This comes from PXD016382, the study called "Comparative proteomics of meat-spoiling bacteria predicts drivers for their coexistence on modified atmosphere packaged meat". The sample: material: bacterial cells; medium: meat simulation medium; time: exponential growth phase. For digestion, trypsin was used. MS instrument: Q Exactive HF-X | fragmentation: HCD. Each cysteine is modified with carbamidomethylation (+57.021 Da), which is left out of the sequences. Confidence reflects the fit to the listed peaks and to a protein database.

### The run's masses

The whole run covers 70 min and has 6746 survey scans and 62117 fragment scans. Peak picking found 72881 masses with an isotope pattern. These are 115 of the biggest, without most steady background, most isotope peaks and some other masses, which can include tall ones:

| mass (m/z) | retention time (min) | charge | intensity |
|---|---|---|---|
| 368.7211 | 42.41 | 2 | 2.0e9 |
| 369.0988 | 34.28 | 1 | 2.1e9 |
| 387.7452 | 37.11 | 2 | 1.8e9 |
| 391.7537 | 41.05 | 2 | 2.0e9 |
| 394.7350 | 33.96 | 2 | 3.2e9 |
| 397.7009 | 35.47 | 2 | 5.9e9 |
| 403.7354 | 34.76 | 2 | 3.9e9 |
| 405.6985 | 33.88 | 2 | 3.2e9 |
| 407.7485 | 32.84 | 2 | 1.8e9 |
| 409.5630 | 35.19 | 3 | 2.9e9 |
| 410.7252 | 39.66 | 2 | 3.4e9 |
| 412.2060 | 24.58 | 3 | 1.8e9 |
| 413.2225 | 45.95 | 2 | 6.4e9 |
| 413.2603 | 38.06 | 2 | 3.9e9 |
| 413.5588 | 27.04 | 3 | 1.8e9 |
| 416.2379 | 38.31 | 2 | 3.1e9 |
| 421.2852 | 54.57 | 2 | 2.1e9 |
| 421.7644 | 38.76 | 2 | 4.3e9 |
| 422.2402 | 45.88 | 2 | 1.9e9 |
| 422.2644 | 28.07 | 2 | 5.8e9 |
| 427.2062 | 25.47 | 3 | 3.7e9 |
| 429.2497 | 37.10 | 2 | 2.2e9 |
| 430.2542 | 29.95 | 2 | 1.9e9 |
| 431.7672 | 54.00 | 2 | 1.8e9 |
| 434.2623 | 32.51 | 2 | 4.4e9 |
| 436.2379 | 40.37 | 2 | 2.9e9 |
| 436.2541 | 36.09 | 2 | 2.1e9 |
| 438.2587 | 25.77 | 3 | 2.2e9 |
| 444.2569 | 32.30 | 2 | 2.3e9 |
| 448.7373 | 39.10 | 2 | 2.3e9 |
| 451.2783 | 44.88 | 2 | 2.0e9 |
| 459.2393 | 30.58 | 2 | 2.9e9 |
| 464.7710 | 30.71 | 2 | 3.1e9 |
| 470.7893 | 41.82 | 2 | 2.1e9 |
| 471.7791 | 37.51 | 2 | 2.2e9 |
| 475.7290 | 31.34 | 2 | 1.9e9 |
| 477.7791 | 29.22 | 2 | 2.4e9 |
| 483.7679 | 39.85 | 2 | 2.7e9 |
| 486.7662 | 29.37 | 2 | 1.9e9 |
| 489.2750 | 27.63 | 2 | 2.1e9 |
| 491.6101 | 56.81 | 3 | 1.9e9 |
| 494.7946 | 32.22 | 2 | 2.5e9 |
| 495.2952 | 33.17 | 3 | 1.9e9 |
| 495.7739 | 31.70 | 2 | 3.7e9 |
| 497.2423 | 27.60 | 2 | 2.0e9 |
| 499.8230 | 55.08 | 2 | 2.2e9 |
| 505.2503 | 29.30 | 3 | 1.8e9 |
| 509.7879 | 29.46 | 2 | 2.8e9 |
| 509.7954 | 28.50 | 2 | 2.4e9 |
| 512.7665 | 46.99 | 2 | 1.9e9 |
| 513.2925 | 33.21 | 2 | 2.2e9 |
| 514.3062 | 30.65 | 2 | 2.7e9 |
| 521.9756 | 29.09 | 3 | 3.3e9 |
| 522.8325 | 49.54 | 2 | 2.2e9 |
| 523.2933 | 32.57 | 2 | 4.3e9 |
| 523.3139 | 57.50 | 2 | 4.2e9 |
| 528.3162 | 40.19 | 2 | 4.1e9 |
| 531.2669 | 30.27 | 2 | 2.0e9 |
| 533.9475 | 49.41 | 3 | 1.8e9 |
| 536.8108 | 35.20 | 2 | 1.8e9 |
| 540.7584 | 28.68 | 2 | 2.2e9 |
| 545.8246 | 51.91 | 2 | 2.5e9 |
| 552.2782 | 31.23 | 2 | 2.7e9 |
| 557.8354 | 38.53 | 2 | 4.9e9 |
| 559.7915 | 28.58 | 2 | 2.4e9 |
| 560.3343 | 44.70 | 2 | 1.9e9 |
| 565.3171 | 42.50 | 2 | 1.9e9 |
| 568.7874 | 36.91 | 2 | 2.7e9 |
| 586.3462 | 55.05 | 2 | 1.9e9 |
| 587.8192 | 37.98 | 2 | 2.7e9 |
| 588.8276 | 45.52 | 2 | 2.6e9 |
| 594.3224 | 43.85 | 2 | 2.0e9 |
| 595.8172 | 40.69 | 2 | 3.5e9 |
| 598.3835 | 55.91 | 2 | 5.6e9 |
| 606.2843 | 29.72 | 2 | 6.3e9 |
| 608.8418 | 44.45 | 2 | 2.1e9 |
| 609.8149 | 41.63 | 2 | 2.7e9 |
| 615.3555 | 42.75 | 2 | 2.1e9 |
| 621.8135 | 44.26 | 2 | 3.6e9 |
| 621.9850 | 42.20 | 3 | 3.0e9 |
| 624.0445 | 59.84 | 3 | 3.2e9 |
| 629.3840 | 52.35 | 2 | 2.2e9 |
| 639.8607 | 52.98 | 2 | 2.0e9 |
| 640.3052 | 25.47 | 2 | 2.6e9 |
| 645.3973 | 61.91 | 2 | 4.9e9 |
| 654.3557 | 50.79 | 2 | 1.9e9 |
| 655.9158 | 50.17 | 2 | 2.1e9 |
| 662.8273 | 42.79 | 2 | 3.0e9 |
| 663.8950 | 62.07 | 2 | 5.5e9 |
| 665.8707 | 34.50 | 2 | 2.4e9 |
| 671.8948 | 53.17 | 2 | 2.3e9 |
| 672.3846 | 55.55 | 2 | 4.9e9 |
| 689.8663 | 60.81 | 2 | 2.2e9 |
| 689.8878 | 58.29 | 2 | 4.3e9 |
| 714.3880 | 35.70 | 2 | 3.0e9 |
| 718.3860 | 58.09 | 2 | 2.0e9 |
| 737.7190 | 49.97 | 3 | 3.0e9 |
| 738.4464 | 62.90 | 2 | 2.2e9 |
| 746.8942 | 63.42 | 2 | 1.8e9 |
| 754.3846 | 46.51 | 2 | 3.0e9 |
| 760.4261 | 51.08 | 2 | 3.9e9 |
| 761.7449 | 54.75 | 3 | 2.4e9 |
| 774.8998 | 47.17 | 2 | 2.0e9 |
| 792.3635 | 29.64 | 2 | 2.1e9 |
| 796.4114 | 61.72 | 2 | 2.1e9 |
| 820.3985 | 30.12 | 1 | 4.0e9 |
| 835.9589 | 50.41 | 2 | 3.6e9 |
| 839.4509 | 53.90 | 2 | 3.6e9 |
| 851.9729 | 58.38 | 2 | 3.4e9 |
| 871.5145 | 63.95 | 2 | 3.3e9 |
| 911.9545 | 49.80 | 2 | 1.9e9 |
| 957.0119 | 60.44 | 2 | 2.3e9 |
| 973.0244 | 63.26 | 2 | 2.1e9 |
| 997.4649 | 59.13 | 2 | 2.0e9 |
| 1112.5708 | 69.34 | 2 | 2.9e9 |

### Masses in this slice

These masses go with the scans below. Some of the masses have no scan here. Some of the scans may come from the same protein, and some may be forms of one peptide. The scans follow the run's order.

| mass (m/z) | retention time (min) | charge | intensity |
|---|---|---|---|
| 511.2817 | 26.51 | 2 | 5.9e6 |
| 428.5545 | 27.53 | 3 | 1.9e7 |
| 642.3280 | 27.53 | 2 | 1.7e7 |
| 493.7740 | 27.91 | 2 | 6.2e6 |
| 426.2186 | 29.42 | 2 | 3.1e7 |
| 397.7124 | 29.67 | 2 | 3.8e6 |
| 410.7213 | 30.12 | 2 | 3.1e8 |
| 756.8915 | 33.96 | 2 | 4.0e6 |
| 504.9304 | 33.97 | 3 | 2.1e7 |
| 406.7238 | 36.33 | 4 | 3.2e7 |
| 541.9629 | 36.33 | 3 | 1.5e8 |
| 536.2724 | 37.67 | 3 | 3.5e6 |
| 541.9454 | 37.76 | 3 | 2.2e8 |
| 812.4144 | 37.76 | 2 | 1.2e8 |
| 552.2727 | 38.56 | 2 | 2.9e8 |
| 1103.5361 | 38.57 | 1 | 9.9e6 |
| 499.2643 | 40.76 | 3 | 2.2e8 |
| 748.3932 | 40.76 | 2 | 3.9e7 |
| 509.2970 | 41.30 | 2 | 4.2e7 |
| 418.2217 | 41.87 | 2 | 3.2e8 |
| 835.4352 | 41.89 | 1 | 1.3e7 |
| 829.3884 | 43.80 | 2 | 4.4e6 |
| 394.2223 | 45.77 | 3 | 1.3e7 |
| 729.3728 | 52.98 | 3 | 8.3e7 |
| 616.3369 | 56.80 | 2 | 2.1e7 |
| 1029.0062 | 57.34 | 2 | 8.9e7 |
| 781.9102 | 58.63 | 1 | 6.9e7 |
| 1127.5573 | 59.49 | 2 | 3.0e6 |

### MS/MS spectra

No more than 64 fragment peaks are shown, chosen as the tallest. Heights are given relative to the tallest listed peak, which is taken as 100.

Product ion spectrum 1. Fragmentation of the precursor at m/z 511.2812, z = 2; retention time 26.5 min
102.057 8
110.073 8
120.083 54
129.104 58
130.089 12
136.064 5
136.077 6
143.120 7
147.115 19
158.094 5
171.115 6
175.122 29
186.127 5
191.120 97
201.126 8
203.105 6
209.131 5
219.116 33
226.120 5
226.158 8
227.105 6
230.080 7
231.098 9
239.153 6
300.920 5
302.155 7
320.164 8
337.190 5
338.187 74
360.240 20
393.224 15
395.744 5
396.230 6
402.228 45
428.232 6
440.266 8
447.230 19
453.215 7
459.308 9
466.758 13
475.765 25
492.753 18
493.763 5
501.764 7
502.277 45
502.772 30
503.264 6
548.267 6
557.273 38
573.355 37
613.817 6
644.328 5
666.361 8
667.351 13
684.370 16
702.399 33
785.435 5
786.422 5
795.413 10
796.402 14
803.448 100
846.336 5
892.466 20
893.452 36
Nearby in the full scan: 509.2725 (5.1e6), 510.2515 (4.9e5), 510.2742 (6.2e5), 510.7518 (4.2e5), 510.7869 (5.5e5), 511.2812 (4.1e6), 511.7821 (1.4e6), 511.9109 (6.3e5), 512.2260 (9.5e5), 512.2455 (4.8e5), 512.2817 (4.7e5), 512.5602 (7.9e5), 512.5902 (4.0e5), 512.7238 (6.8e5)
Labelled peaks: y1 (175.12), y3 (360.24), y4 (459.31), y5 (573.36), y6 (702.40), y7 (803.45), y7(2+) (402.23), y8(2+) (475.77), b2 (219.12), b3 (320.16), y1-NH3 (158.09), y7-H2O (785.44), y7-NH3 (786.42), y7-H2O(2+) (393.22), y8-H2O(2+) (466.76), b3-H2O (302.16), a2 (191.12), p-H2O(2+) (502.28), p-NH3(2+) (502.77), int. GK (186.13), imm. E (102.06), imm. F (120.08)
Peptide matches:
1. AFTENVGKR, 0.99
Source protein: Transketolase (tkt, A0AAW8R8E8)

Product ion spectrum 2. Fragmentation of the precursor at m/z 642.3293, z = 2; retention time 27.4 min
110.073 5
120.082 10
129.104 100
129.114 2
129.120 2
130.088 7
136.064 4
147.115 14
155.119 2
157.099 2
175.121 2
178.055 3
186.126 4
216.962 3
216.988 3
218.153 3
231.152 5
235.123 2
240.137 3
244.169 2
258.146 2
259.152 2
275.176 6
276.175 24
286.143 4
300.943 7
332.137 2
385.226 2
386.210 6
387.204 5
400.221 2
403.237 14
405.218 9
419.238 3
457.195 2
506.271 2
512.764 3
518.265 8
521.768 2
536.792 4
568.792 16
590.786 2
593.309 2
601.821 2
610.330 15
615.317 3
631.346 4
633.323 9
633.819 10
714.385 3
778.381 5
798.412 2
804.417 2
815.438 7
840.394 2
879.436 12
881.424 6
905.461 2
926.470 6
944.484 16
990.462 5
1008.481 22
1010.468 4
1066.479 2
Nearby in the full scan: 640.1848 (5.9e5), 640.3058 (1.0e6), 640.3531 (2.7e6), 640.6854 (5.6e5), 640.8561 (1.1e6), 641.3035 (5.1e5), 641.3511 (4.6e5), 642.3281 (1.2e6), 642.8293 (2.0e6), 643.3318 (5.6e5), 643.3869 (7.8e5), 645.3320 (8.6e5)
Labelled peaks: y1 (147.12), y2 (218.15), y3 (275.18), y4 (403.24), y5 (518.27), y6 (631.35), y7 (778.38), y8 (879.44), y9 (1008.48), y10(2+) (568.79), b2 (276.18), b3 (405.22), b4 (506.27), b7 (881.42), y1-H2O (129.10), y1-NH3 (130.09), y3-NH3 (258.15), y4-H2O (385.23), y4-NH3 (386.21), y7-CH4SO (714.39), y8-CH4SO (815.44), y9-CH4SO (944.48), y9-H2O (990.46), y10-CH4SO(2+) (536.79), b2-NH3 (259.15), b3-H2O (387.20), p-CH4SO(2+) (610.33), p-H2O(2+) (633.32), p-NH3(2+) (633.82), imm. F (120.08)
Peptide matches:
1. FKETM[+15.9949]IDQGAK, 0.99
Source protein: Transketolase (tkt, A0AAW8R8E8)

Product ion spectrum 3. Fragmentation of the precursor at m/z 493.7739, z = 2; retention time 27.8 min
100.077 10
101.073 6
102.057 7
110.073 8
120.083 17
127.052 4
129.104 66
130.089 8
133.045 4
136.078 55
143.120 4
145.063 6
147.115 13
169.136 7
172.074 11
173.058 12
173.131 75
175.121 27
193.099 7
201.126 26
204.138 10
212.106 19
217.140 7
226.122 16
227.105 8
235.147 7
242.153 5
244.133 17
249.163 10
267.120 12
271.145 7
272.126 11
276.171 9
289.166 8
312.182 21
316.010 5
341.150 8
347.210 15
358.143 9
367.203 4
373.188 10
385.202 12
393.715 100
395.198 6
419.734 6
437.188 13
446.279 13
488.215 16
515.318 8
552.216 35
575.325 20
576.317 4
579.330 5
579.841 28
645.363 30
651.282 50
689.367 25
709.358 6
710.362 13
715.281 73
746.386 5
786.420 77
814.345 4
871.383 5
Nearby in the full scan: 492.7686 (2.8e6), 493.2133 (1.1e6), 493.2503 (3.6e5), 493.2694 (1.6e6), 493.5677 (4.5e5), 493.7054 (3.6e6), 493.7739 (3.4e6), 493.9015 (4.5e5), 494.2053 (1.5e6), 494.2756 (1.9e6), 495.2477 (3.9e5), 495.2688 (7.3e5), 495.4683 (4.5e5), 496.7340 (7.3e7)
Labelled peaks: y1 (175.12), y2 (276.17), y3 (347.21), y4 (446.28), y5 (575.33), y6 (689.37), y7 (786.42), y7(2+) (393.72), b2 (201.13), y7-NH3(2+) (385.20), b4-NH3 (395.20), a2 (173.13), int. PNE (341.15), imm. E (102.06)
Peptide matches:
1. TVPNEVATR, 0.99
Source protein: Transketolase (tkt, A0AAW8R8E8)

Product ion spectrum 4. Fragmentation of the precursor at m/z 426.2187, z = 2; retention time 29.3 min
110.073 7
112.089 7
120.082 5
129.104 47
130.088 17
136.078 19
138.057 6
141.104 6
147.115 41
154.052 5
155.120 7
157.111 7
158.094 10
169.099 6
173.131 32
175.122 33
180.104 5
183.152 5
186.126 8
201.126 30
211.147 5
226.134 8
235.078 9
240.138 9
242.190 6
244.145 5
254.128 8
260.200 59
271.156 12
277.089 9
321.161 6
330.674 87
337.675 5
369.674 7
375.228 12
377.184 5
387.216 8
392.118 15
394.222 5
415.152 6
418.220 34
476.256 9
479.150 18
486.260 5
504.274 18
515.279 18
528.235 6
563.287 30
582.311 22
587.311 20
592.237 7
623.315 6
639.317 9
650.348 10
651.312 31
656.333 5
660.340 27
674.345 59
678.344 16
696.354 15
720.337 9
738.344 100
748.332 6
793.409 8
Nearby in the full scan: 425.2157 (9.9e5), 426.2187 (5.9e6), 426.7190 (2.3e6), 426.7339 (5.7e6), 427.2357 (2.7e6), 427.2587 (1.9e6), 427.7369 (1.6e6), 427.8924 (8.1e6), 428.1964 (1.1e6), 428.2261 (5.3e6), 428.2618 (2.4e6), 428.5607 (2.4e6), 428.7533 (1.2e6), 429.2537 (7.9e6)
Labelled peaks: y1 (147.12), y2 (260.20), y3 (375.23), y4 (504.27), y5 (651.31), y6 (738.34), y6(2+) (369.67), b2 (201.13), b5 (592.24), y1-H2O (129.10), y1-NH3 (130.09), y2-H2O (242.19), y4-H2O (486.26), y5-CH4SO (587.31), y6-CH4SO (674.35), y6-H2O (720.34), y6-CH4SO(2+) (337.68), b5-CH4SO (528.24), a2 (173.13), p-CH4SO(2+) (394.22), int. M[+15.9949]ED (392.12), int. SM[+15.9949]ED (479.15)
Peptide matches:
1. LSM[+15.9949]EDLK, 0.99
Source protein: Transketolase (tkt, A0AAW8R8E8)

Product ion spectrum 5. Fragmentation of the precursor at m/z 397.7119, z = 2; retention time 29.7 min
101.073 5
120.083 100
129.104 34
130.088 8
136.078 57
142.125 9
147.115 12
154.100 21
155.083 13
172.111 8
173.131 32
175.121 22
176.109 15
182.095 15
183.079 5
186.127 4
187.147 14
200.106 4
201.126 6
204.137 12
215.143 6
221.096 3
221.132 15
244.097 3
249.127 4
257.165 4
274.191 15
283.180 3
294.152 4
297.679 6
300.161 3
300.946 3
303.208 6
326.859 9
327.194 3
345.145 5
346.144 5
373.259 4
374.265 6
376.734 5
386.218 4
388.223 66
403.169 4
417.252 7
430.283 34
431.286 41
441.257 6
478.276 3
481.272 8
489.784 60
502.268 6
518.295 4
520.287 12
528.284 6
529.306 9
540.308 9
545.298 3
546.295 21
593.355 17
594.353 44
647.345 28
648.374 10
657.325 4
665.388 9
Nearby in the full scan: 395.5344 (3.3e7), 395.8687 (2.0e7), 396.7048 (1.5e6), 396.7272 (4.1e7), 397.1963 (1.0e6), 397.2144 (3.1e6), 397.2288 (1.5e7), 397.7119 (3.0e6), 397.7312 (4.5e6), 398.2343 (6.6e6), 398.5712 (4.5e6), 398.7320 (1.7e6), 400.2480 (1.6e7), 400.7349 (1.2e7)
Labelled peaks: y1 (147.12), y2 (204.14), y3 (303.21), y4 (417.25), y5 (546.30), y6 (647.35), b2 (249.13), y1-H2O (129.10), y1-NH3 (130.09), y2-H2O (186.13), y5-H2O (528.28), a2 (221.13), int. TEN (345.15), imm. F (120.08)
Peptide matches:
1. FTENVGK, 0.95
Source protein: Transketolase (tkt, A0AAW8R8E8)

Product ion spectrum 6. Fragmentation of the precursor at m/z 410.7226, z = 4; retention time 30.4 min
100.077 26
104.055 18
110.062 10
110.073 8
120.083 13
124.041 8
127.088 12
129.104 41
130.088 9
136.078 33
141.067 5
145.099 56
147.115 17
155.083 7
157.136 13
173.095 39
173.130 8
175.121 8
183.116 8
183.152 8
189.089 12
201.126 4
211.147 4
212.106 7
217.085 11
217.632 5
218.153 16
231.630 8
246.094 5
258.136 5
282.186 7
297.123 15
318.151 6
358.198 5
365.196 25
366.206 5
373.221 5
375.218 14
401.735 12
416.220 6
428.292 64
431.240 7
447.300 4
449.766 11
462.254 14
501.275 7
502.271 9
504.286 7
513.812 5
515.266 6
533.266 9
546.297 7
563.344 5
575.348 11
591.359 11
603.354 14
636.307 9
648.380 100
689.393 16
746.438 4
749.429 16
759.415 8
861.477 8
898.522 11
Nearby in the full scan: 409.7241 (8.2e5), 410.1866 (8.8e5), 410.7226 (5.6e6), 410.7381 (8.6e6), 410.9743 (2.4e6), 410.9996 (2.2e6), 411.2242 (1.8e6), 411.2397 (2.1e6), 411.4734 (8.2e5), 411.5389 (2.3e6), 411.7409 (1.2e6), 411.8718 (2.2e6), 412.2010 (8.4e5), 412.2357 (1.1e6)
Labelled peaks: y1 (147.12), y4 (447.30), y7 (746.44), y8 (861.48), y8(2+) (431.24), y10(2+) (533.27), b4 (365.20), b5 (462.25), b5(2+) (231.63), y1-H2O (129.10), y1-NH3 (130.09), y10-CH4SO(2+) (501.28), imm. M (104.06), imm. H (110.07)
Peptide matches:
1. VHGAPLGM[+15.9949]DGIEATKK, 0.90
Source protein: Transketolase (tkt, A0AAW8R8E8)
Likely co-fragmented peptide: ATGYPIAK, 2+, precursor 410.74. Ions: b2 (173.10), y2 (218.15), y4 (428.29), y5 (591.36), y6 (648.38), y7 (749.43)

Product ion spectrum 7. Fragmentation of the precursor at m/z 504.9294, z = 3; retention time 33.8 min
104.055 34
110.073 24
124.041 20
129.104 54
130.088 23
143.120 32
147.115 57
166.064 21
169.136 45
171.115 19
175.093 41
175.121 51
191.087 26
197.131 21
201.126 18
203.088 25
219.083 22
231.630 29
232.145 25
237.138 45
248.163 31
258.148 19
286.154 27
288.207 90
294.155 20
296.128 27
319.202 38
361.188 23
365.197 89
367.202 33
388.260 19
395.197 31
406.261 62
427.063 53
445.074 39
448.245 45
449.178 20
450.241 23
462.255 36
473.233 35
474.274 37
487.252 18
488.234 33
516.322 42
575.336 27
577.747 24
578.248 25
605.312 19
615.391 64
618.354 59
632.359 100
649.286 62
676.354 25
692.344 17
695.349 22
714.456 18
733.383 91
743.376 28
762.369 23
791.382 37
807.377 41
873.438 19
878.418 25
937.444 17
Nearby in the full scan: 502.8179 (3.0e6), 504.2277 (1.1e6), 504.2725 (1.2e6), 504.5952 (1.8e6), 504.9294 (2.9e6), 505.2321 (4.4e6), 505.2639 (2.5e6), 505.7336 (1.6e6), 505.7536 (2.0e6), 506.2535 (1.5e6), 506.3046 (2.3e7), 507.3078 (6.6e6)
Labelled peaks: y1 (147.12), y2 (248.16), y3 (319.20), y4 (448.25), y6 (618.35), y7 (733.38), y9 (937.44), b2 (237.14), b4 (365.20), b5 (462.26), b5(2+) (231.63), b6 (575.34), b7 (632.36), y1-H2O (129.10), y1-NH3 (130.09), y9-CH4SO (873.44), imm. M (104.06), imm. H (110.07)
Peptide matches:
1. VHGAPLGM[+15.9949]DGIEATK selected as M+1, 0.99
Source protein: Transketolase (tkt, A0AAW8R8E8)

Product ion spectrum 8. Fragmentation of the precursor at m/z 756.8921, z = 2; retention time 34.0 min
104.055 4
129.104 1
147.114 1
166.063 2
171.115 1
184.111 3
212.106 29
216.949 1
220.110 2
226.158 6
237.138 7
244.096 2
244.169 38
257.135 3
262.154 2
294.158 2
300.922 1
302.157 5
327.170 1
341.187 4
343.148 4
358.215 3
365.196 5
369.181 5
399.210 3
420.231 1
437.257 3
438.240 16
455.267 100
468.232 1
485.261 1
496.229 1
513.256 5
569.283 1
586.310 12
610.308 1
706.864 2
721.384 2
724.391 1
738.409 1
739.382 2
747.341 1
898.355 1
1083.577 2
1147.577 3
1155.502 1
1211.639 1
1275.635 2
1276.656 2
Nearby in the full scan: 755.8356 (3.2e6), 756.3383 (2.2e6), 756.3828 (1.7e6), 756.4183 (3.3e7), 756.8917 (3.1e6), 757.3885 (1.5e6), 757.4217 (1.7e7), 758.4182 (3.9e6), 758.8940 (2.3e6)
Labelled peaks: y1 (147.11), y11 (1147.58), y13 (1275.64), b2 (237.14), b3 (294.16), b4 (365.20), y1-H2O (129.10), y11-CH4SO (1083.58), y13-CH4SO (1211.64), p-CH4SO(2+) (724.39), imm. M (104.06)
Peptide matches:
1. VHGAPLGM[+15.9949]DGIEATK selected as M+1, 0.60
2. something unlisted, 0.40
Source protein: Transketolase (tkt, A0AAW8R8E8), if the peptide is right

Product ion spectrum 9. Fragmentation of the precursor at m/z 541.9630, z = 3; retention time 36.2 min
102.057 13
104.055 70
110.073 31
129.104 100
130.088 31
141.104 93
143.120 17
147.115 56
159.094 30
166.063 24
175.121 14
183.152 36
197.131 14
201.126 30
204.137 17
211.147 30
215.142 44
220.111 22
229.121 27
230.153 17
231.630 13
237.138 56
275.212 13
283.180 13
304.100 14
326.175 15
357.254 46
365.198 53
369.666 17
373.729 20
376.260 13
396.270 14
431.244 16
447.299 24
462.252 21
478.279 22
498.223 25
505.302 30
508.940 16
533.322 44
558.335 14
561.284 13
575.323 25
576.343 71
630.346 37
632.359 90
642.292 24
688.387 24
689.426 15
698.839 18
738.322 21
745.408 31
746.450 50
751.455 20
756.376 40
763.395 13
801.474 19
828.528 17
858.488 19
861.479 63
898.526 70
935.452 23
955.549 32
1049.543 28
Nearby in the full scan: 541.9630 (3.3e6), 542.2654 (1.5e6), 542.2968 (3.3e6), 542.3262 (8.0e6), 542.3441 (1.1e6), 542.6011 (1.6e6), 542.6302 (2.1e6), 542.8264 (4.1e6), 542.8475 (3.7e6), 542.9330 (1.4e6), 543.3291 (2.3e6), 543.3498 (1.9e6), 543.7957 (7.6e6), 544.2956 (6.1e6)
Against scan 6, this peptide measures about 15.99 Da lighter. Shared peaks include scan 6's b4, b5, b5(2+), y1, y4, y7, y8 and y8(2+).
Labelled peaks: y1 (147.12), y2 (275.21), y3 (376.26), y4 (447.30), y5 (576.34), y6 (689.43), y7 (746.45), y7(2+) (373.73), y8 (861.48), y8(2+) (431.24), y10 (1049.54), y12(2+) (630.35), y15(3+) (508.94), b2 (237.14), b4 (365.20), b5 (462.25), b5(2+) (231.63), b7 (632.36), b8 (763.40), b10 (935.45), y1-H2O (129.10), y1-NH3 (130.09), y5-H2O (558.34), int. PL-CO (183.15), int. PL (211.15), int. TK (230.15), int. GMD (304.10), imm. E (102.06), imm. M (104.06), imm. H (110.07)
Peptide matches:
1. VHGAPLGMDGIEATKK, 0.99
Source protein: Transketolase (tkt, A0AAW8R8E8)

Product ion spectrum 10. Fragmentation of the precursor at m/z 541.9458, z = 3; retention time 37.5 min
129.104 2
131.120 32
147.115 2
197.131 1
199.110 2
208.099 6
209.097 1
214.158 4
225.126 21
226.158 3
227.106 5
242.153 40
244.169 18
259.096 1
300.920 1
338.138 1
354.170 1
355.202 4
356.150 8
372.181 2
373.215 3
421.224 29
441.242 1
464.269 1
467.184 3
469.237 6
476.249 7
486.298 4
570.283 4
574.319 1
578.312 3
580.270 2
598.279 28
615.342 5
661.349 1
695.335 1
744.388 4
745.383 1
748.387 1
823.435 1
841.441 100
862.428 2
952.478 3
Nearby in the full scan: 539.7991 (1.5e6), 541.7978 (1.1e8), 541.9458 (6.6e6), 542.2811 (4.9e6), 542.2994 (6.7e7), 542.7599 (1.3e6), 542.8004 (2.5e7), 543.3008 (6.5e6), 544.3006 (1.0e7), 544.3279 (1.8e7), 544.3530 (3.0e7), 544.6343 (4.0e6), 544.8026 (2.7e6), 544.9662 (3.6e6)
Labelled peaks: y4 (574.32), y5 (661.35), y6 (748.39), y7 (862.43), b4 (464.27), b5 (578.31), b7-H2O (744.39)
Peptide matches:
1. HLNVNPSNSSWVNR, 0.90
Source protein: Transketolase (tkt, A0AAW8R8E8)
Likely co-fragmented peptide: IQPEELEPK, 2+, precursor 541.80. Ions: y1 (147.12), b2 (242.15), y2 (244.17), y3 (373.22), y4 (486.30), y5 (615.34), y7 (841.44)

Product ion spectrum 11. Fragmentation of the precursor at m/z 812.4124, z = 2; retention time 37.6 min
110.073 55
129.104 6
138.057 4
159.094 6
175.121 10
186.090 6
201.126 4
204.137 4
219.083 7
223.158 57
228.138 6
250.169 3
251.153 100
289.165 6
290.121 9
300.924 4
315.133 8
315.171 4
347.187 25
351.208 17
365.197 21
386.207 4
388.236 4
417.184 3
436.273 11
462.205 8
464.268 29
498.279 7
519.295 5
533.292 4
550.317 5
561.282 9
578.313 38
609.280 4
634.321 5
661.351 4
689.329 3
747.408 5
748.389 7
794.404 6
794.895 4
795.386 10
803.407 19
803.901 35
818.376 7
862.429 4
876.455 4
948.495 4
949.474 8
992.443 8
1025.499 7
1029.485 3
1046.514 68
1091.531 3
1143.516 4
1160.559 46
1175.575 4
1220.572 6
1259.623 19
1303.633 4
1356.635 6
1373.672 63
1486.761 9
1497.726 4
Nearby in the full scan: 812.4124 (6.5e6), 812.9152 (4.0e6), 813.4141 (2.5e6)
The same neutral mass as scan 10, in a different charge state and at about the same time. Recurring here: that scan's b4, b5, y5, y6 and y7.
Labelled peaks: y1 (175.12), y2 (289.17), y3 (388.24), y5 (661.35), y6 (748.39), y7 (862.43), y9 (1046.51), y10 (1160.56), y11 (1259.62), y12 (1373.67), y13 (1486.76), b2 (251.15), b3 (365.20), b4 (464.27), b5 (578.31), y9-NH3 (1029.49), y12-NH3 (1356.64), b3-H2O (347.19), b5-NH3 (561.28), a2 (223.16), a4 (436.27), a5 (550.32), p-H2O(2+) (803.41), p-NH3(2+) (803.90), int. LN (228.14), imm. H (110.07), imm. W (159.09)
Peptide matches:
1. HLNVNPSNSSWVNR, 0.99
Source protein: Transketolase (tkt, A0AAW8R8E8)
Likely co-fragmented peptide: LSNASTTDDKVQANNELDSAVSR, 3+, precursor 812.40. Ions: b2 (201.13), b3 (315.17), b4 (386.21), y5 (519.30), y6 (634.32), y7 (747.41), y8 (876.46), y11 (1175.58), y12 (1303.63)

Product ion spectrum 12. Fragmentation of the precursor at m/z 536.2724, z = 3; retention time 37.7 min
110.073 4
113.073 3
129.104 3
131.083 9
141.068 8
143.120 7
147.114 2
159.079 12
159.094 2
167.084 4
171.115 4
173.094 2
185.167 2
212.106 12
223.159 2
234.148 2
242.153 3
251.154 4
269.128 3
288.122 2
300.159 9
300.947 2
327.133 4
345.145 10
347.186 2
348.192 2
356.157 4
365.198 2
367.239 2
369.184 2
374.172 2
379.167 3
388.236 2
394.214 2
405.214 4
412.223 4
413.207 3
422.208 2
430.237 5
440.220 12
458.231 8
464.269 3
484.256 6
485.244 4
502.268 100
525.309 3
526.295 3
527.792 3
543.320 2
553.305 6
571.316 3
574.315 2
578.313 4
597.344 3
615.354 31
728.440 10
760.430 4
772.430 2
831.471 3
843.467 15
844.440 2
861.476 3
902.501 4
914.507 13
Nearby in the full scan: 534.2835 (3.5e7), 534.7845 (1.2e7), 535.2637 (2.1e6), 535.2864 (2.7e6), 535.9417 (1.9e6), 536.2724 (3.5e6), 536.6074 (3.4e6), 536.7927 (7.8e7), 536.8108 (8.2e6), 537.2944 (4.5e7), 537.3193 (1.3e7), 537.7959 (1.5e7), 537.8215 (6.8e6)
Labelled peaks: y3 (388.24), y4 (574.32), b2 (251.15), b3 (365.20), b4 (464.27), b5 (578.31), b3-H2O (347.19), a2 (223.16), imm. H (110.07), imm. W (159.09)
Peptide matches:
1. HLNVNPSN[-17.0265]SSWVNR, 0.35
2. something unlisted, 0.65
Source protein: Transketolase (tkt, A0AAW8R8E8), if the peptide is right

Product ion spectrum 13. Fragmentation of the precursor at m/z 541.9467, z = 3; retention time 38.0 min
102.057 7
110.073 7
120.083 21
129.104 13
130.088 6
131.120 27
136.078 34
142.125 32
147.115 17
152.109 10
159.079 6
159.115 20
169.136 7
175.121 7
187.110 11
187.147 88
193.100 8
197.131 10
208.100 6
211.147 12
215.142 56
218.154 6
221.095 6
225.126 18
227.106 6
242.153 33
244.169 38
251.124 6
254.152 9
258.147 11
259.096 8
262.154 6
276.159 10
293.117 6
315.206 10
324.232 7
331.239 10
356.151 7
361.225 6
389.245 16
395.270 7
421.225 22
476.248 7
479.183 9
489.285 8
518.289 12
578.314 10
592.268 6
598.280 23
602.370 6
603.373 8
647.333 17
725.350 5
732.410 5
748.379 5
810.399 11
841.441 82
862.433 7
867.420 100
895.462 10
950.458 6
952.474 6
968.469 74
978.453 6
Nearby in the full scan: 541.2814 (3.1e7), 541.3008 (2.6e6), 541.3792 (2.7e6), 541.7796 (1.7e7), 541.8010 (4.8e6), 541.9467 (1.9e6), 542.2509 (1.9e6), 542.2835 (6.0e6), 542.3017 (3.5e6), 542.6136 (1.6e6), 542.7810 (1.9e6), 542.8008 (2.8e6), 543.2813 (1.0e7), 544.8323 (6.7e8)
Same precursor as scan 10 and at about the same time. Recurring here: scan 10's b5, y6 and y7.
Labelled peaks: y1 (175.12), y6 (748.38), y7 (862.43), b5 (578.31), b13(2+) (725.35), imm. H (110.07)
Peptide matches:
1. HLNVNPSNSSWVNR, 0.60
2. something unlisted, 0.40
Source protein: Transketolase (tkt, A0AAW8R8E8), if the peptide is right

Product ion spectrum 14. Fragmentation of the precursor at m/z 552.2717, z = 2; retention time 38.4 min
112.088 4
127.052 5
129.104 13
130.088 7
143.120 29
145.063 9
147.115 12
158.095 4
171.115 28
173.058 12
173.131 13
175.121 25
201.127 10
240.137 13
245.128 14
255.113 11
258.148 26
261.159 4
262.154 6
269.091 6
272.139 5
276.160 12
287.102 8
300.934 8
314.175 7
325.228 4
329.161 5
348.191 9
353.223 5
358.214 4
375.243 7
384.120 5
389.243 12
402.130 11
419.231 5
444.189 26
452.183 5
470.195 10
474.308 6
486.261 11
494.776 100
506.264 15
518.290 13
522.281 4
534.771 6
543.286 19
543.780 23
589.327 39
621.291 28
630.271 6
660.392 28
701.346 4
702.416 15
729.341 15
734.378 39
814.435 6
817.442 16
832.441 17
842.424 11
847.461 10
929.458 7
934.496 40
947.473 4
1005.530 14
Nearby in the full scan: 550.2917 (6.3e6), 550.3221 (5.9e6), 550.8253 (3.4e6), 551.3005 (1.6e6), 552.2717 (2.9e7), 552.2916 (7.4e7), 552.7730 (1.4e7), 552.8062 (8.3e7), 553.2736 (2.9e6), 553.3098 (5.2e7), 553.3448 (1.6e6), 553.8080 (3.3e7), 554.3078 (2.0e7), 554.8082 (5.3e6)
Labelled peaks: y1 (147.12), y2 (276.16), y3 (389.24), y4 (518.29), y5 (589.33), y6 (702.42), y7 (817.44), b2 (173.06), b3 (287.10), b4 (402.13), y1-H2O (129.10), y1-NH3 (130.09), y2-H2O (258.15), b3-H2O (269.09), b4-H2O (384.12), a2 (145.06), int. LAE (314.18)
Peptide matches:
1. DGNDLAEIEK, 0.99
Source protein: Transketolase (tkt, A0AAW8R8E8)
Likely co-fragmented peptide: VASLLDSASNK, 2+, precursor 552.81. Ions: b2 (171.12), y2 (261.16), y3 (348.19), y4 (419.23), y5 (506.26), y6 (621.29), y7 (734.38), y8 (847.46), y9 (934.50), y10 (1005.53)

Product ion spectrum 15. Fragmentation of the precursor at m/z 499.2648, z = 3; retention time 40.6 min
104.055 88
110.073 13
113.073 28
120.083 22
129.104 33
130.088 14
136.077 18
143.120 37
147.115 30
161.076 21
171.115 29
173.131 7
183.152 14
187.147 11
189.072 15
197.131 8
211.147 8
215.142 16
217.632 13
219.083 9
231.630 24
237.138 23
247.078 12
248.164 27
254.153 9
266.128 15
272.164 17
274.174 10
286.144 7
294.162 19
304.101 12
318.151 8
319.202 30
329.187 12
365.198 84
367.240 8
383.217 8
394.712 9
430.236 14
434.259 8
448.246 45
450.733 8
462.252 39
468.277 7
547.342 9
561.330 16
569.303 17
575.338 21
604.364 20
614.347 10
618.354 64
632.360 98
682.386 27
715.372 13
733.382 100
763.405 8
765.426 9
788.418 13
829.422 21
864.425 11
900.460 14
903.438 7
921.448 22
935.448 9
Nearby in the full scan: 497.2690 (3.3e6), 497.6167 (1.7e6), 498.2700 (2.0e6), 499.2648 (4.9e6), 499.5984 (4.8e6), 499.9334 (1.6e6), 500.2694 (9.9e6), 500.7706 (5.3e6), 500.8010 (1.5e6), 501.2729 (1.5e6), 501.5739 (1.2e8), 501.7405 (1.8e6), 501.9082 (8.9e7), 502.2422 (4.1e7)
Relative to scan 9, this peptide measures about 128.09 Da lighter. Shared peaks include that scan's b2, b4, b5, b5(2+), b7, b8, b10 and y1. Moved by the same mass: scan 9's y3 to 248.16 (y2 here), y4 to 319.20 (y3 here), y5 to 448.25 (y4 here), y6 to 561.33 (y5 here), y7 to 618.35 (y6 here).
Labelled peaks: y1 (147.12), y2 (248.16), y3 (319.20), y4 (448.25), y5 (561.33), y6 (618.35), y7 (733.38), y8 (864.43), y9 (921.45), b2 (237.14), b3 (294.16), b4 (365.20), b5 (462.25), b5(2+) (231.63), b6 (575.34), b7 (632.36), b8 (763.41), b10 (935.45), y1-H2O (129.10), y1-NH3 (130.09), y4-H2O (430.24), y5-H2O(2+) (272.16), y7-H2O (715.37), y9-H2O (903.44), b7-H2O (614.35), a5 (434.26), a6 (547.34), a7 (604.36), int. LG-CO (143.12), int. GM-CO (161.08), int. LG (171.12), int. PL-CO (183.15), int. GM (189.07), int. PL (211.15), int. MD-CO (219.08), int. MD (247.08), int. HGA (266.13), int. DGI (286.14), int. GMD (304.10), imm. M (104.06), imm. H (110.07)
Peptide matches:
1. VHGAPLGMDGIEATK, 0.99
Source protein: Transketolase (tkt, A0AAW8R8E8)

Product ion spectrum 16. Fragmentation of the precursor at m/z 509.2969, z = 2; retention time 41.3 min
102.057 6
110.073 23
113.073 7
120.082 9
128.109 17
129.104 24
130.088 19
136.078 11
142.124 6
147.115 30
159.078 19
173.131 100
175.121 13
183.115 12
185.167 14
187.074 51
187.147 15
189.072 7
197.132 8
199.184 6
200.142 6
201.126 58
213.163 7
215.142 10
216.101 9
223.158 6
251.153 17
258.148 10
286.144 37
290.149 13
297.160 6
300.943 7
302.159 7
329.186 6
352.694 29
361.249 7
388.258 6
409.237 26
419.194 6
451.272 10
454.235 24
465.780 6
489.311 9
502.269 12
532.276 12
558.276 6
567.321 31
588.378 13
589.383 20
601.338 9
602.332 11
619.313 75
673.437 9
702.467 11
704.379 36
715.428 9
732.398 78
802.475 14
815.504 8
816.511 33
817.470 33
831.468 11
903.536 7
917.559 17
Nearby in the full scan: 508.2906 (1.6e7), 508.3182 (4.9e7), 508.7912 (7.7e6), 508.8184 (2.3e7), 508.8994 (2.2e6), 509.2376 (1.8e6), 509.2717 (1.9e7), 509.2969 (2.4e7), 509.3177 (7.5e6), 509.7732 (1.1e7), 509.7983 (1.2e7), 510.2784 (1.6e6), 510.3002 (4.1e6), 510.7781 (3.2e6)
Labelled peaks: y1 (147.12), y4 (454.24), y5 (567.32), y6 (704.38), y6(2+) (352.69), y7 (817.47), y7(2+) (409.24), y8(2+) (465.78), b2 (201.13), b4 (451.27), y1-H2O (129.10), y1-NH3 (130.09), b2-H2O (183.12), a2 (173.13), int. LSG (258.15), imm. H (110.07), imm. Y (136.08)
Peptide matches:
1. SLLHLSGYK, 0.99
Source protein: Transketolase (tkt, A0AAW8R8E8)

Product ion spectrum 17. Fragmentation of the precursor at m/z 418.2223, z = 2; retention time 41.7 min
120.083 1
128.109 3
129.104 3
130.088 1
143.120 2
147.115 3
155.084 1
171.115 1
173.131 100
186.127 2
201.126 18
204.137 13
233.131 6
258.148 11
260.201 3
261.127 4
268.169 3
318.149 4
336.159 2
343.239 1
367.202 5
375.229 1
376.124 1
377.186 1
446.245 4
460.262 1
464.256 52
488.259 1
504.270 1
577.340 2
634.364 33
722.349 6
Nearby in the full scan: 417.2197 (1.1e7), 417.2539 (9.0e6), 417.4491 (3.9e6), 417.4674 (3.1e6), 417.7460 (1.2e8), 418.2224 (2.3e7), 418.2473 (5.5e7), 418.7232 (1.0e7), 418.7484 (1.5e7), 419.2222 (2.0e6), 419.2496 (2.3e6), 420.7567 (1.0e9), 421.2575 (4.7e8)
Relative to scan 4, the neutral mass is about 15.99 Da lighter. Shared peaks include scan 4's b2, y1, y2, y3 and y4. Shifted by that mass: scan 4's y6 to 722.35.
Labelled peaks: y1 (147.12), y2 (260.20), y3 (375.23), y4 (504.27), y6 (722.35), b2 (201.13), y1-H2O (129.10), y1-NH3 (130.09), a2 (173.13), int. MED (376.12)
Peptide matches:
1. LSMEDLK, 0.99
Source protein: Transketolase (tkt, A0AAW8R8E8)

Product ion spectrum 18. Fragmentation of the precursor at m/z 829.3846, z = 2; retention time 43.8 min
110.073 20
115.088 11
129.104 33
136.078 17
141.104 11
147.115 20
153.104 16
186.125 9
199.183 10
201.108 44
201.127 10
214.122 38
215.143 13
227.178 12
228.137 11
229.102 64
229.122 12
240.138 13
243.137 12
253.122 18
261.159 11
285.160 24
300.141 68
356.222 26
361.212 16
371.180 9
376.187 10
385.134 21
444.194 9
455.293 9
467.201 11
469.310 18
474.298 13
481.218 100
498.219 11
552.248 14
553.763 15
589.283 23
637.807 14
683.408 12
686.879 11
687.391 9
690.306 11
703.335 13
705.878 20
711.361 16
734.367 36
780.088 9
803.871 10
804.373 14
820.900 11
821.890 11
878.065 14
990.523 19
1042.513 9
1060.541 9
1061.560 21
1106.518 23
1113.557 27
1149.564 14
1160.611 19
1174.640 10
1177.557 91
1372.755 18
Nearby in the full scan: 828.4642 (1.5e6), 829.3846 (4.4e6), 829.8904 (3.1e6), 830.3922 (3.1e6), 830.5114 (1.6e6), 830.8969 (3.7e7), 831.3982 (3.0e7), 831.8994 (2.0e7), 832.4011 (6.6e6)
Labelled peaks: y2 (253.12), y4 (481.22), b5 (467.20), b8 (734.37), b12 (1106.52), b12(2+) (553.76), b13 (1177.56), b13(2+) (589.28), b14(2+) (637.81), b15(2+) (703.34), b12-CH4SO (1042.51), b13-CH4SO (1113.56), a13 (1149.56), int. AAP (240.14), int. APM (300.14), int. AAPM (371.18), int. PM[+15.9949]GAA (444.19), imm. H (110.07), imm. Y (136.08)
Peptide matches:
1. ANSGHPGLPM[+15.9949]GAAPMAY, 0.60
2. something unlisted, 0.40
Source protein: Transketolase (tkt, A0AAW8R8E8), if the peptide is right

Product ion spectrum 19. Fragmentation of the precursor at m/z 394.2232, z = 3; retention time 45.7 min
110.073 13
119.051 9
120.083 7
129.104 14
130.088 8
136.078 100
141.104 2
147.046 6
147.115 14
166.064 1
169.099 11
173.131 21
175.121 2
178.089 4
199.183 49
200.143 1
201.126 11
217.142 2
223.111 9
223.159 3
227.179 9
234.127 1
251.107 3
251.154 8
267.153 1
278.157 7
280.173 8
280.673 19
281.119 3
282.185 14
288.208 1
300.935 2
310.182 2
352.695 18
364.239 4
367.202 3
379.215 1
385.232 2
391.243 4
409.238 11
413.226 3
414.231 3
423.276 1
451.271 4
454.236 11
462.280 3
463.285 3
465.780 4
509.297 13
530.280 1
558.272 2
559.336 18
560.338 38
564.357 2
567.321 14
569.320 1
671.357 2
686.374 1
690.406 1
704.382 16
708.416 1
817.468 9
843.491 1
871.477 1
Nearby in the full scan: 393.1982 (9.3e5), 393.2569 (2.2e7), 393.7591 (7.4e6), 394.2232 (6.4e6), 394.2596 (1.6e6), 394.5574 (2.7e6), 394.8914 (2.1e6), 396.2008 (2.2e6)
Compared with scan 16, this peptide measures about 163.07 Da heavier. Recurring here: that scan's y1, y4, y5, y6, y6(2+), y7, y7(2+) and y8(2+).
Labelled peaks: y1 (147.12), y2 (310.18), y3 (367.20), y4 (454.24), y5 (567.32), y6 (704.38), y6(2+) (352.70), y7 (817.47), y7(2+) (409.24), y8(2+) (465.78), y9(2+) (509.30), b2 (251.11), b8 (871.48), y1-H2O (129.10), y1-NH3 (130.09), y6-H2O (686.37), a2 (223.11), int. SL-CO (173.13), int. LL-CO (199.18), int. SL (201.13), int. LH-CO (223.16), int. LL (227.18), int. LH (251.15), int. LLH (364.24), int. SLLH (451.27), imm. H (110.07), imm. Y (136.08)
Peptide matches:
1. YSLLHLSGYK, 0.99
Source protein: Transketolase (tkt, A0AAW8R8E8)

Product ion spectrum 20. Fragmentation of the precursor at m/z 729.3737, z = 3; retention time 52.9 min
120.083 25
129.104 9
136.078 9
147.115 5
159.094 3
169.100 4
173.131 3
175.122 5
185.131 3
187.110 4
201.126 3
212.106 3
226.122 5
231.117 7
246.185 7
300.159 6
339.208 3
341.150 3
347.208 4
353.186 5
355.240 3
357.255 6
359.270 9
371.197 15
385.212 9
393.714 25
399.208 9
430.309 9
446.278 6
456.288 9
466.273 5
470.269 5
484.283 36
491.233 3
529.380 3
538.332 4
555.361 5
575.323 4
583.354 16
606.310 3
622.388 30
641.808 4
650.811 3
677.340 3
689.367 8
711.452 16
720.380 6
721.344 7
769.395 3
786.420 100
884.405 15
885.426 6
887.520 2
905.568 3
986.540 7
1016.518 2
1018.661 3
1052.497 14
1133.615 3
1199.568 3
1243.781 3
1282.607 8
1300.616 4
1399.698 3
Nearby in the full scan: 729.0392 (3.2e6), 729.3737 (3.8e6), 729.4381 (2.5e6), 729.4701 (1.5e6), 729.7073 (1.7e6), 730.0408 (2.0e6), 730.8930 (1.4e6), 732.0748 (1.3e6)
Labelled peaks: y1 (175.12), y3 (347.21), y4 (446.28), y5 (575.32), y6 (689.37), y7 (786.42), y7(2+) (393.71), y9 (986.54), y10 (1133.62), b5 (606.31), b6 (721.34), b7 (884.41), b8(2+) (491.23), b9 (1052.50), b10 (1199.57), b11 (1300.62), b11(2+) (650.81), b12 (1399.70), y7-NH3 (769.40), b11-H2O (1282.61), b11-H2O(2+) (641.81), int. PA (169.10), int. TV-CO (173.13), int. TV (201.13), int. PN (212.11), int. EVA (300.16), int. PNE (341.15), imm. F (120.08), imm. Y (136.08), imm. W (159.09)
Peptide matches:
1. KAYGWDYPAFTVPNEVATR selected as M+1, 0.99
Source protein: Transketolase (tkt, A0AAW8R8E8)

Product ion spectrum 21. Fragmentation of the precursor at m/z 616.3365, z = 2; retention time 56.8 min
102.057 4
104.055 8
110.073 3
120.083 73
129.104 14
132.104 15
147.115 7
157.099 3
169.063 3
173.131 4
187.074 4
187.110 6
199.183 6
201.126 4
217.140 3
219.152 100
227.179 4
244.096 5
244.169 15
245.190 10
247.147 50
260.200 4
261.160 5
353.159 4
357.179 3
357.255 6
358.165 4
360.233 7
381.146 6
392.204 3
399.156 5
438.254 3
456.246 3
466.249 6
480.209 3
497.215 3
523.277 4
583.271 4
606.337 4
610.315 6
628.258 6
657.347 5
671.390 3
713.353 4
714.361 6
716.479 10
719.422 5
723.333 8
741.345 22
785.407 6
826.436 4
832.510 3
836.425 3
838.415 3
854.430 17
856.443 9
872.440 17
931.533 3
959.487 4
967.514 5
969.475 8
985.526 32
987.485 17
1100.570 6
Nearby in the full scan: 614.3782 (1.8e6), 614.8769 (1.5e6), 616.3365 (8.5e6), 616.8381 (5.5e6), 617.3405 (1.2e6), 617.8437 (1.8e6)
Labelled peaks: y1 (132.10), y2 (245.19), y6 (657.35), y8 (785.41), y9 (872.44), y10 (985.53), b2 (247.15), b3 (360.23), b9 (856.44), b10 (987.49), b11 (1100.57), y2-H2O (227.18), y9-H2O (854.43), y10-H2O (967.51), b10-H2O (969.48), a2 (219.15), a10 (959.49), int. LS-CO (173.13), int. LS (201.13), int. SAGH (353.16), imm. M (104.06), imm. H (110.07), imm. F (120.08)
Peptide matches:
1. FVLSAGHGSMLL, 0.99
Source protein: Transketolase (tkt, A0AAW8R8E8)

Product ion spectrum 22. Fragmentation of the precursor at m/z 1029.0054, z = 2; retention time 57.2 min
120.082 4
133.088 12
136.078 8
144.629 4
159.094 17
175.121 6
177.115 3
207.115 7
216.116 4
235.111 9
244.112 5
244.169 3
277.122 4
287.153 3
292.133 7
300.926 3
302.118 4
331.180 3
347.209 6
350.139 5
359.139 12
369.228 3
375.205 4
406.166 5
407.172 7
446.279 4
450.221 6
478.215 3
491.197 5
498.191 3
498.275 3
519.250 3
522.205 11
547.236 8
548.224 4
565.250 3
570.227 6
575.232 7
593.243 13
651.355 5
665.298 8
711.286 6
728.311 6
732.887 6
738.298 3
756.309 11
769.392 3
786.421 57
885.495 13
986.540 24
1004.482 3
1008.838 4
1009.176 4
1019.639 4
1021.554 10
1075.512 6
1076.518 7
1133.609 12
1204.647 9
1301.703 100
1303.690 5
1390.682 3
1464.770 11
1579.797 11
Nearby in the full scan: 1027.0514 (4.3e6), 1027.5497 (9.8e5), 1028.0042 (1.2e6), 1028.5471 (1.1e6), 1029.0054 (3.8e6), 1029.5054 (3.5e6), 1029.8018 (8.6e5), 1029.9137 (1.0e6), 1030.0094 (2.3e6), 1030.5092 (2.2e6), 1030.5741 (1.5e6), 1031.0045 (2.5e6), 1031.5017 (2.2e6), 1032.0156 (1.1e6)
Against scan 3, this peptide measures about 1070.46 Da heavier. Shared peaks include scan 3's y1, y3, y4 and y7.
Labelled peaks: y1 (175.12), y3 (347.21), y4 (446.28), y7 (786.42), y8 (885.50), y9 (986.54), y10 (1133.61), y11 (1204.65), y12 (1301.70), y12(2+) (651.36), y13 (1464.77), y13(2+) (732.89), y14 (1579.80), b2 (235.11), b3 (292.13), b4 (478.22), b5 (593.24), b6 (756.31), y7-NH3 (769.39), b5-H2O (575.23), b6-H2O (738.30), a2 (207.12), a4 (450.22), a5 (565.25), a6 (728.31), int. GW-CO (216.12), int. GW (244.11), int. WD (302.12), int. GWD (359.14), int. YGWD (522.21), imm. F (120.08), imm. Y (136.08), imm. W (159.09)
Peptide matches:
1. AYGWDYPAFTVPNEVATR, 0.99
Source protein: Transketolase (tkt, A0AAW8R8E8)

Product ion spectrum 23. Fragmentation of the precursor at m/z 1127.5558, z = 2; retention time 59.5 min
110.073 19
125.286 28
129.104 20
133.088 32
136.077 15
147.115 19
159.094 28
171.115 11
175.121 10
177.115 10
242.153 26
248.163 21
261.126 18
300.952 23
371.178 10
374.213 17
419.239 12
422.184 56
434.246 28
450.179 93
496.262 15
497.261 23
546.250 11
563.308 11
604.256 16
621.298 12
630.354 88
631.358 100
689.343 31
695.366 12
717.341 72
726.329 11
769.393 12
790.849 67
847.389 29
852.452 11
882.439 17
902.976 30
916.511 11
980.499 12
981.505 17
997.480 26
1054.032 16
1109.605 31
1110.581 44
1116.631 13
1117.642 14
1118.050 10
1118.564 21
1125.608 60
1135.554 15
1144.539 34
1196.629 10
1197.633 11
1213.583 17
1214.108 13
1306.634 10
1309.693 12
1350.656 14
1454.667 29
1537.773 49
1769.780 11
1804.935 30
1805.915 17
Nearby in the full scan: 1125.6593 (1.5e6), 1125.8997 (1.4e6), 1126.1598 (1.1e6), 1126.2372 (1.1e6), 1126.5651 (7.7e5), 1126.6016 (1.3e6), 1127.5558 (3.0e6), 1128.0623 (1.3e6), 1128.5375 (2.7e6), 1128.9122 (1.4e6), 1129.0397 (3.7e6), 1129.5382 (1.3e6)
Labelled peaks: y1 (147.12), y2 (248.16), y3 (434.25), y9 (1110.58), y14 (1537.77), y14(2+) (769.39), y17 (1804.94), y17(2+) (902.98), b5 (450.18), b7 (604.26), b8 (717.34), b13 (1144.54), b14(2+) (621.30), y1-H2O (129.10), y5-NH3 (631.36), a5 (422.18), a8 (689.34), int. AAPM (371.18), int. PGLPM (496.26), imm. H (110.07), imm. Y (136.08), imm. W (159.09)
Peptide matches:
1. AN[-17.0265]SGHPGLPMGAAPMAYTLWTK, 0.35
2. something unlisted, 0.65
Source protein: Transketolase (tkt, A0AAW8R8E8), if the peptide is right

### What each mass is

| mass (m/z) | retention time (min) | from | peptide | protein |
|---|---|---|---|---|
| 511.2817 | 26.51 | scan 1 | AFTENVGKR | tkt |
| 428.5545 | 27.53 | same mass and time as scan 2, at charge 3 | FKETM[+15.9949]IDQGAK | tkt |
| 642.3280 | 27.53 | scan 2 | FKETM[+15.9949]IDQGAK | tkt |
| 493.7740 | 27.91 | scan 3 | TVPNEVATR | tkt |
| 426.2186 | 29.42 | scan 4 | LSM[+15.9949]EDLK | tkt |
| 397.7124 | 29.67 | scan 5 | FTENVGK | tkt |
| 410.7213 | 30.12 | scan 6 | VHGAPLGM[+15.9949]DGIEATKK | tkt |
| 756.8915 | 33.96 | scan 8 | VHGAPLGM[+15.9949]DGIEATK selected as M+1 (uncertain) | tkt, if the peptide is right |
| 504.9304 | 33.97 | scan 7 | VHGAPLGM[+15.9949]DGIEATK selected as M+1 | tkt |
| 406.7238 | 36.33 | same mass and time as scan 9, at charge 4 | VHGAPLGMDGIEATKK | tkt |
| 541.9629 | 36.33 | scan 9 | VHGAPLGMDGIEATKK | tkt |
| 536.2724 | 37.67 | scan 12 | HLNVNPSN[-17.0265]SSWVNR (only a guess) | tkt, if the peptide is right |
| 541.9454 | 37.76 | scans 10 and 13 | HLNVNPSNSSWVNR | tkt |
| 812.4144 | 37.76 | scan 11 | HLNVNPSNSSWVNR | tkt |
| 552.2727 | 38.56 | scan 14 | DGNDLAEIEK | tkt |
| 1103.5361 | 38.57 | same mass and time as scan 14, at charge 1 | DGNDLAEIEK | tkt |
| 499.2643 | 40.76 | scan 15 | VHGAPLGMDGIEATK | tkt |
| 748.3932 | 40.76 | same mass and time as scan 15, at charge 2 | VHGAPLGMDGIEATK | tkt |
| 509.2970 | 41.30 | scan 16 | SLLHLSGYK | tkt |
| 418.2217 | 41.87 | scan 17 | LSMEDLK | tkt |
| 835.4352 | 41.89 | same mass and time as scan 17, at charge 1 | LSMEDLK | tkt |
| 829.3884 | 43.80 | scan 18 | ANSGHPGLPM[+15.9949]GAAPMAY (uncertain) | tkt, if the peptide is right |
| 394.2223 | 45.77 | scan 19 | YSLLHLSGYK | tkt |
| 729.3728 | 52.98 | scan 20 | KAYGWDYPAFTVPNEVATR selected as M+1 | tkt |
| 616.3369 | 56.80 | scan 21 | FVLSAGHGSMLL | tkt |
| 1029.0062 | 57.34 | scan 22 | AYGWDYPAFTVPNEVATR | tkt |
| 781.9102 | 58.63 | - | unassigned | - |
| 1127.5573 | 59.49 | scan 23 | AN[-17.0265]SGHPGLPMGAAPMAYTLWTK (only a guess) | tkt, if the peptide is right |

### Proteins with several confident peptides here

- Scans 1, 2, 3, 4, 5, 6, 7, 9, 10, 11, 14, 15, 16, 17, 19, 20, 21 and 22: 14 peptides of Transketolase (tkt, A0AAW8R8E8). These scans cover residues 46-59, 62-90, 198-206, 219-228 and 261-305 of its 663 residues. Scans 8, 12, 13, 18 and 23 may belong here too.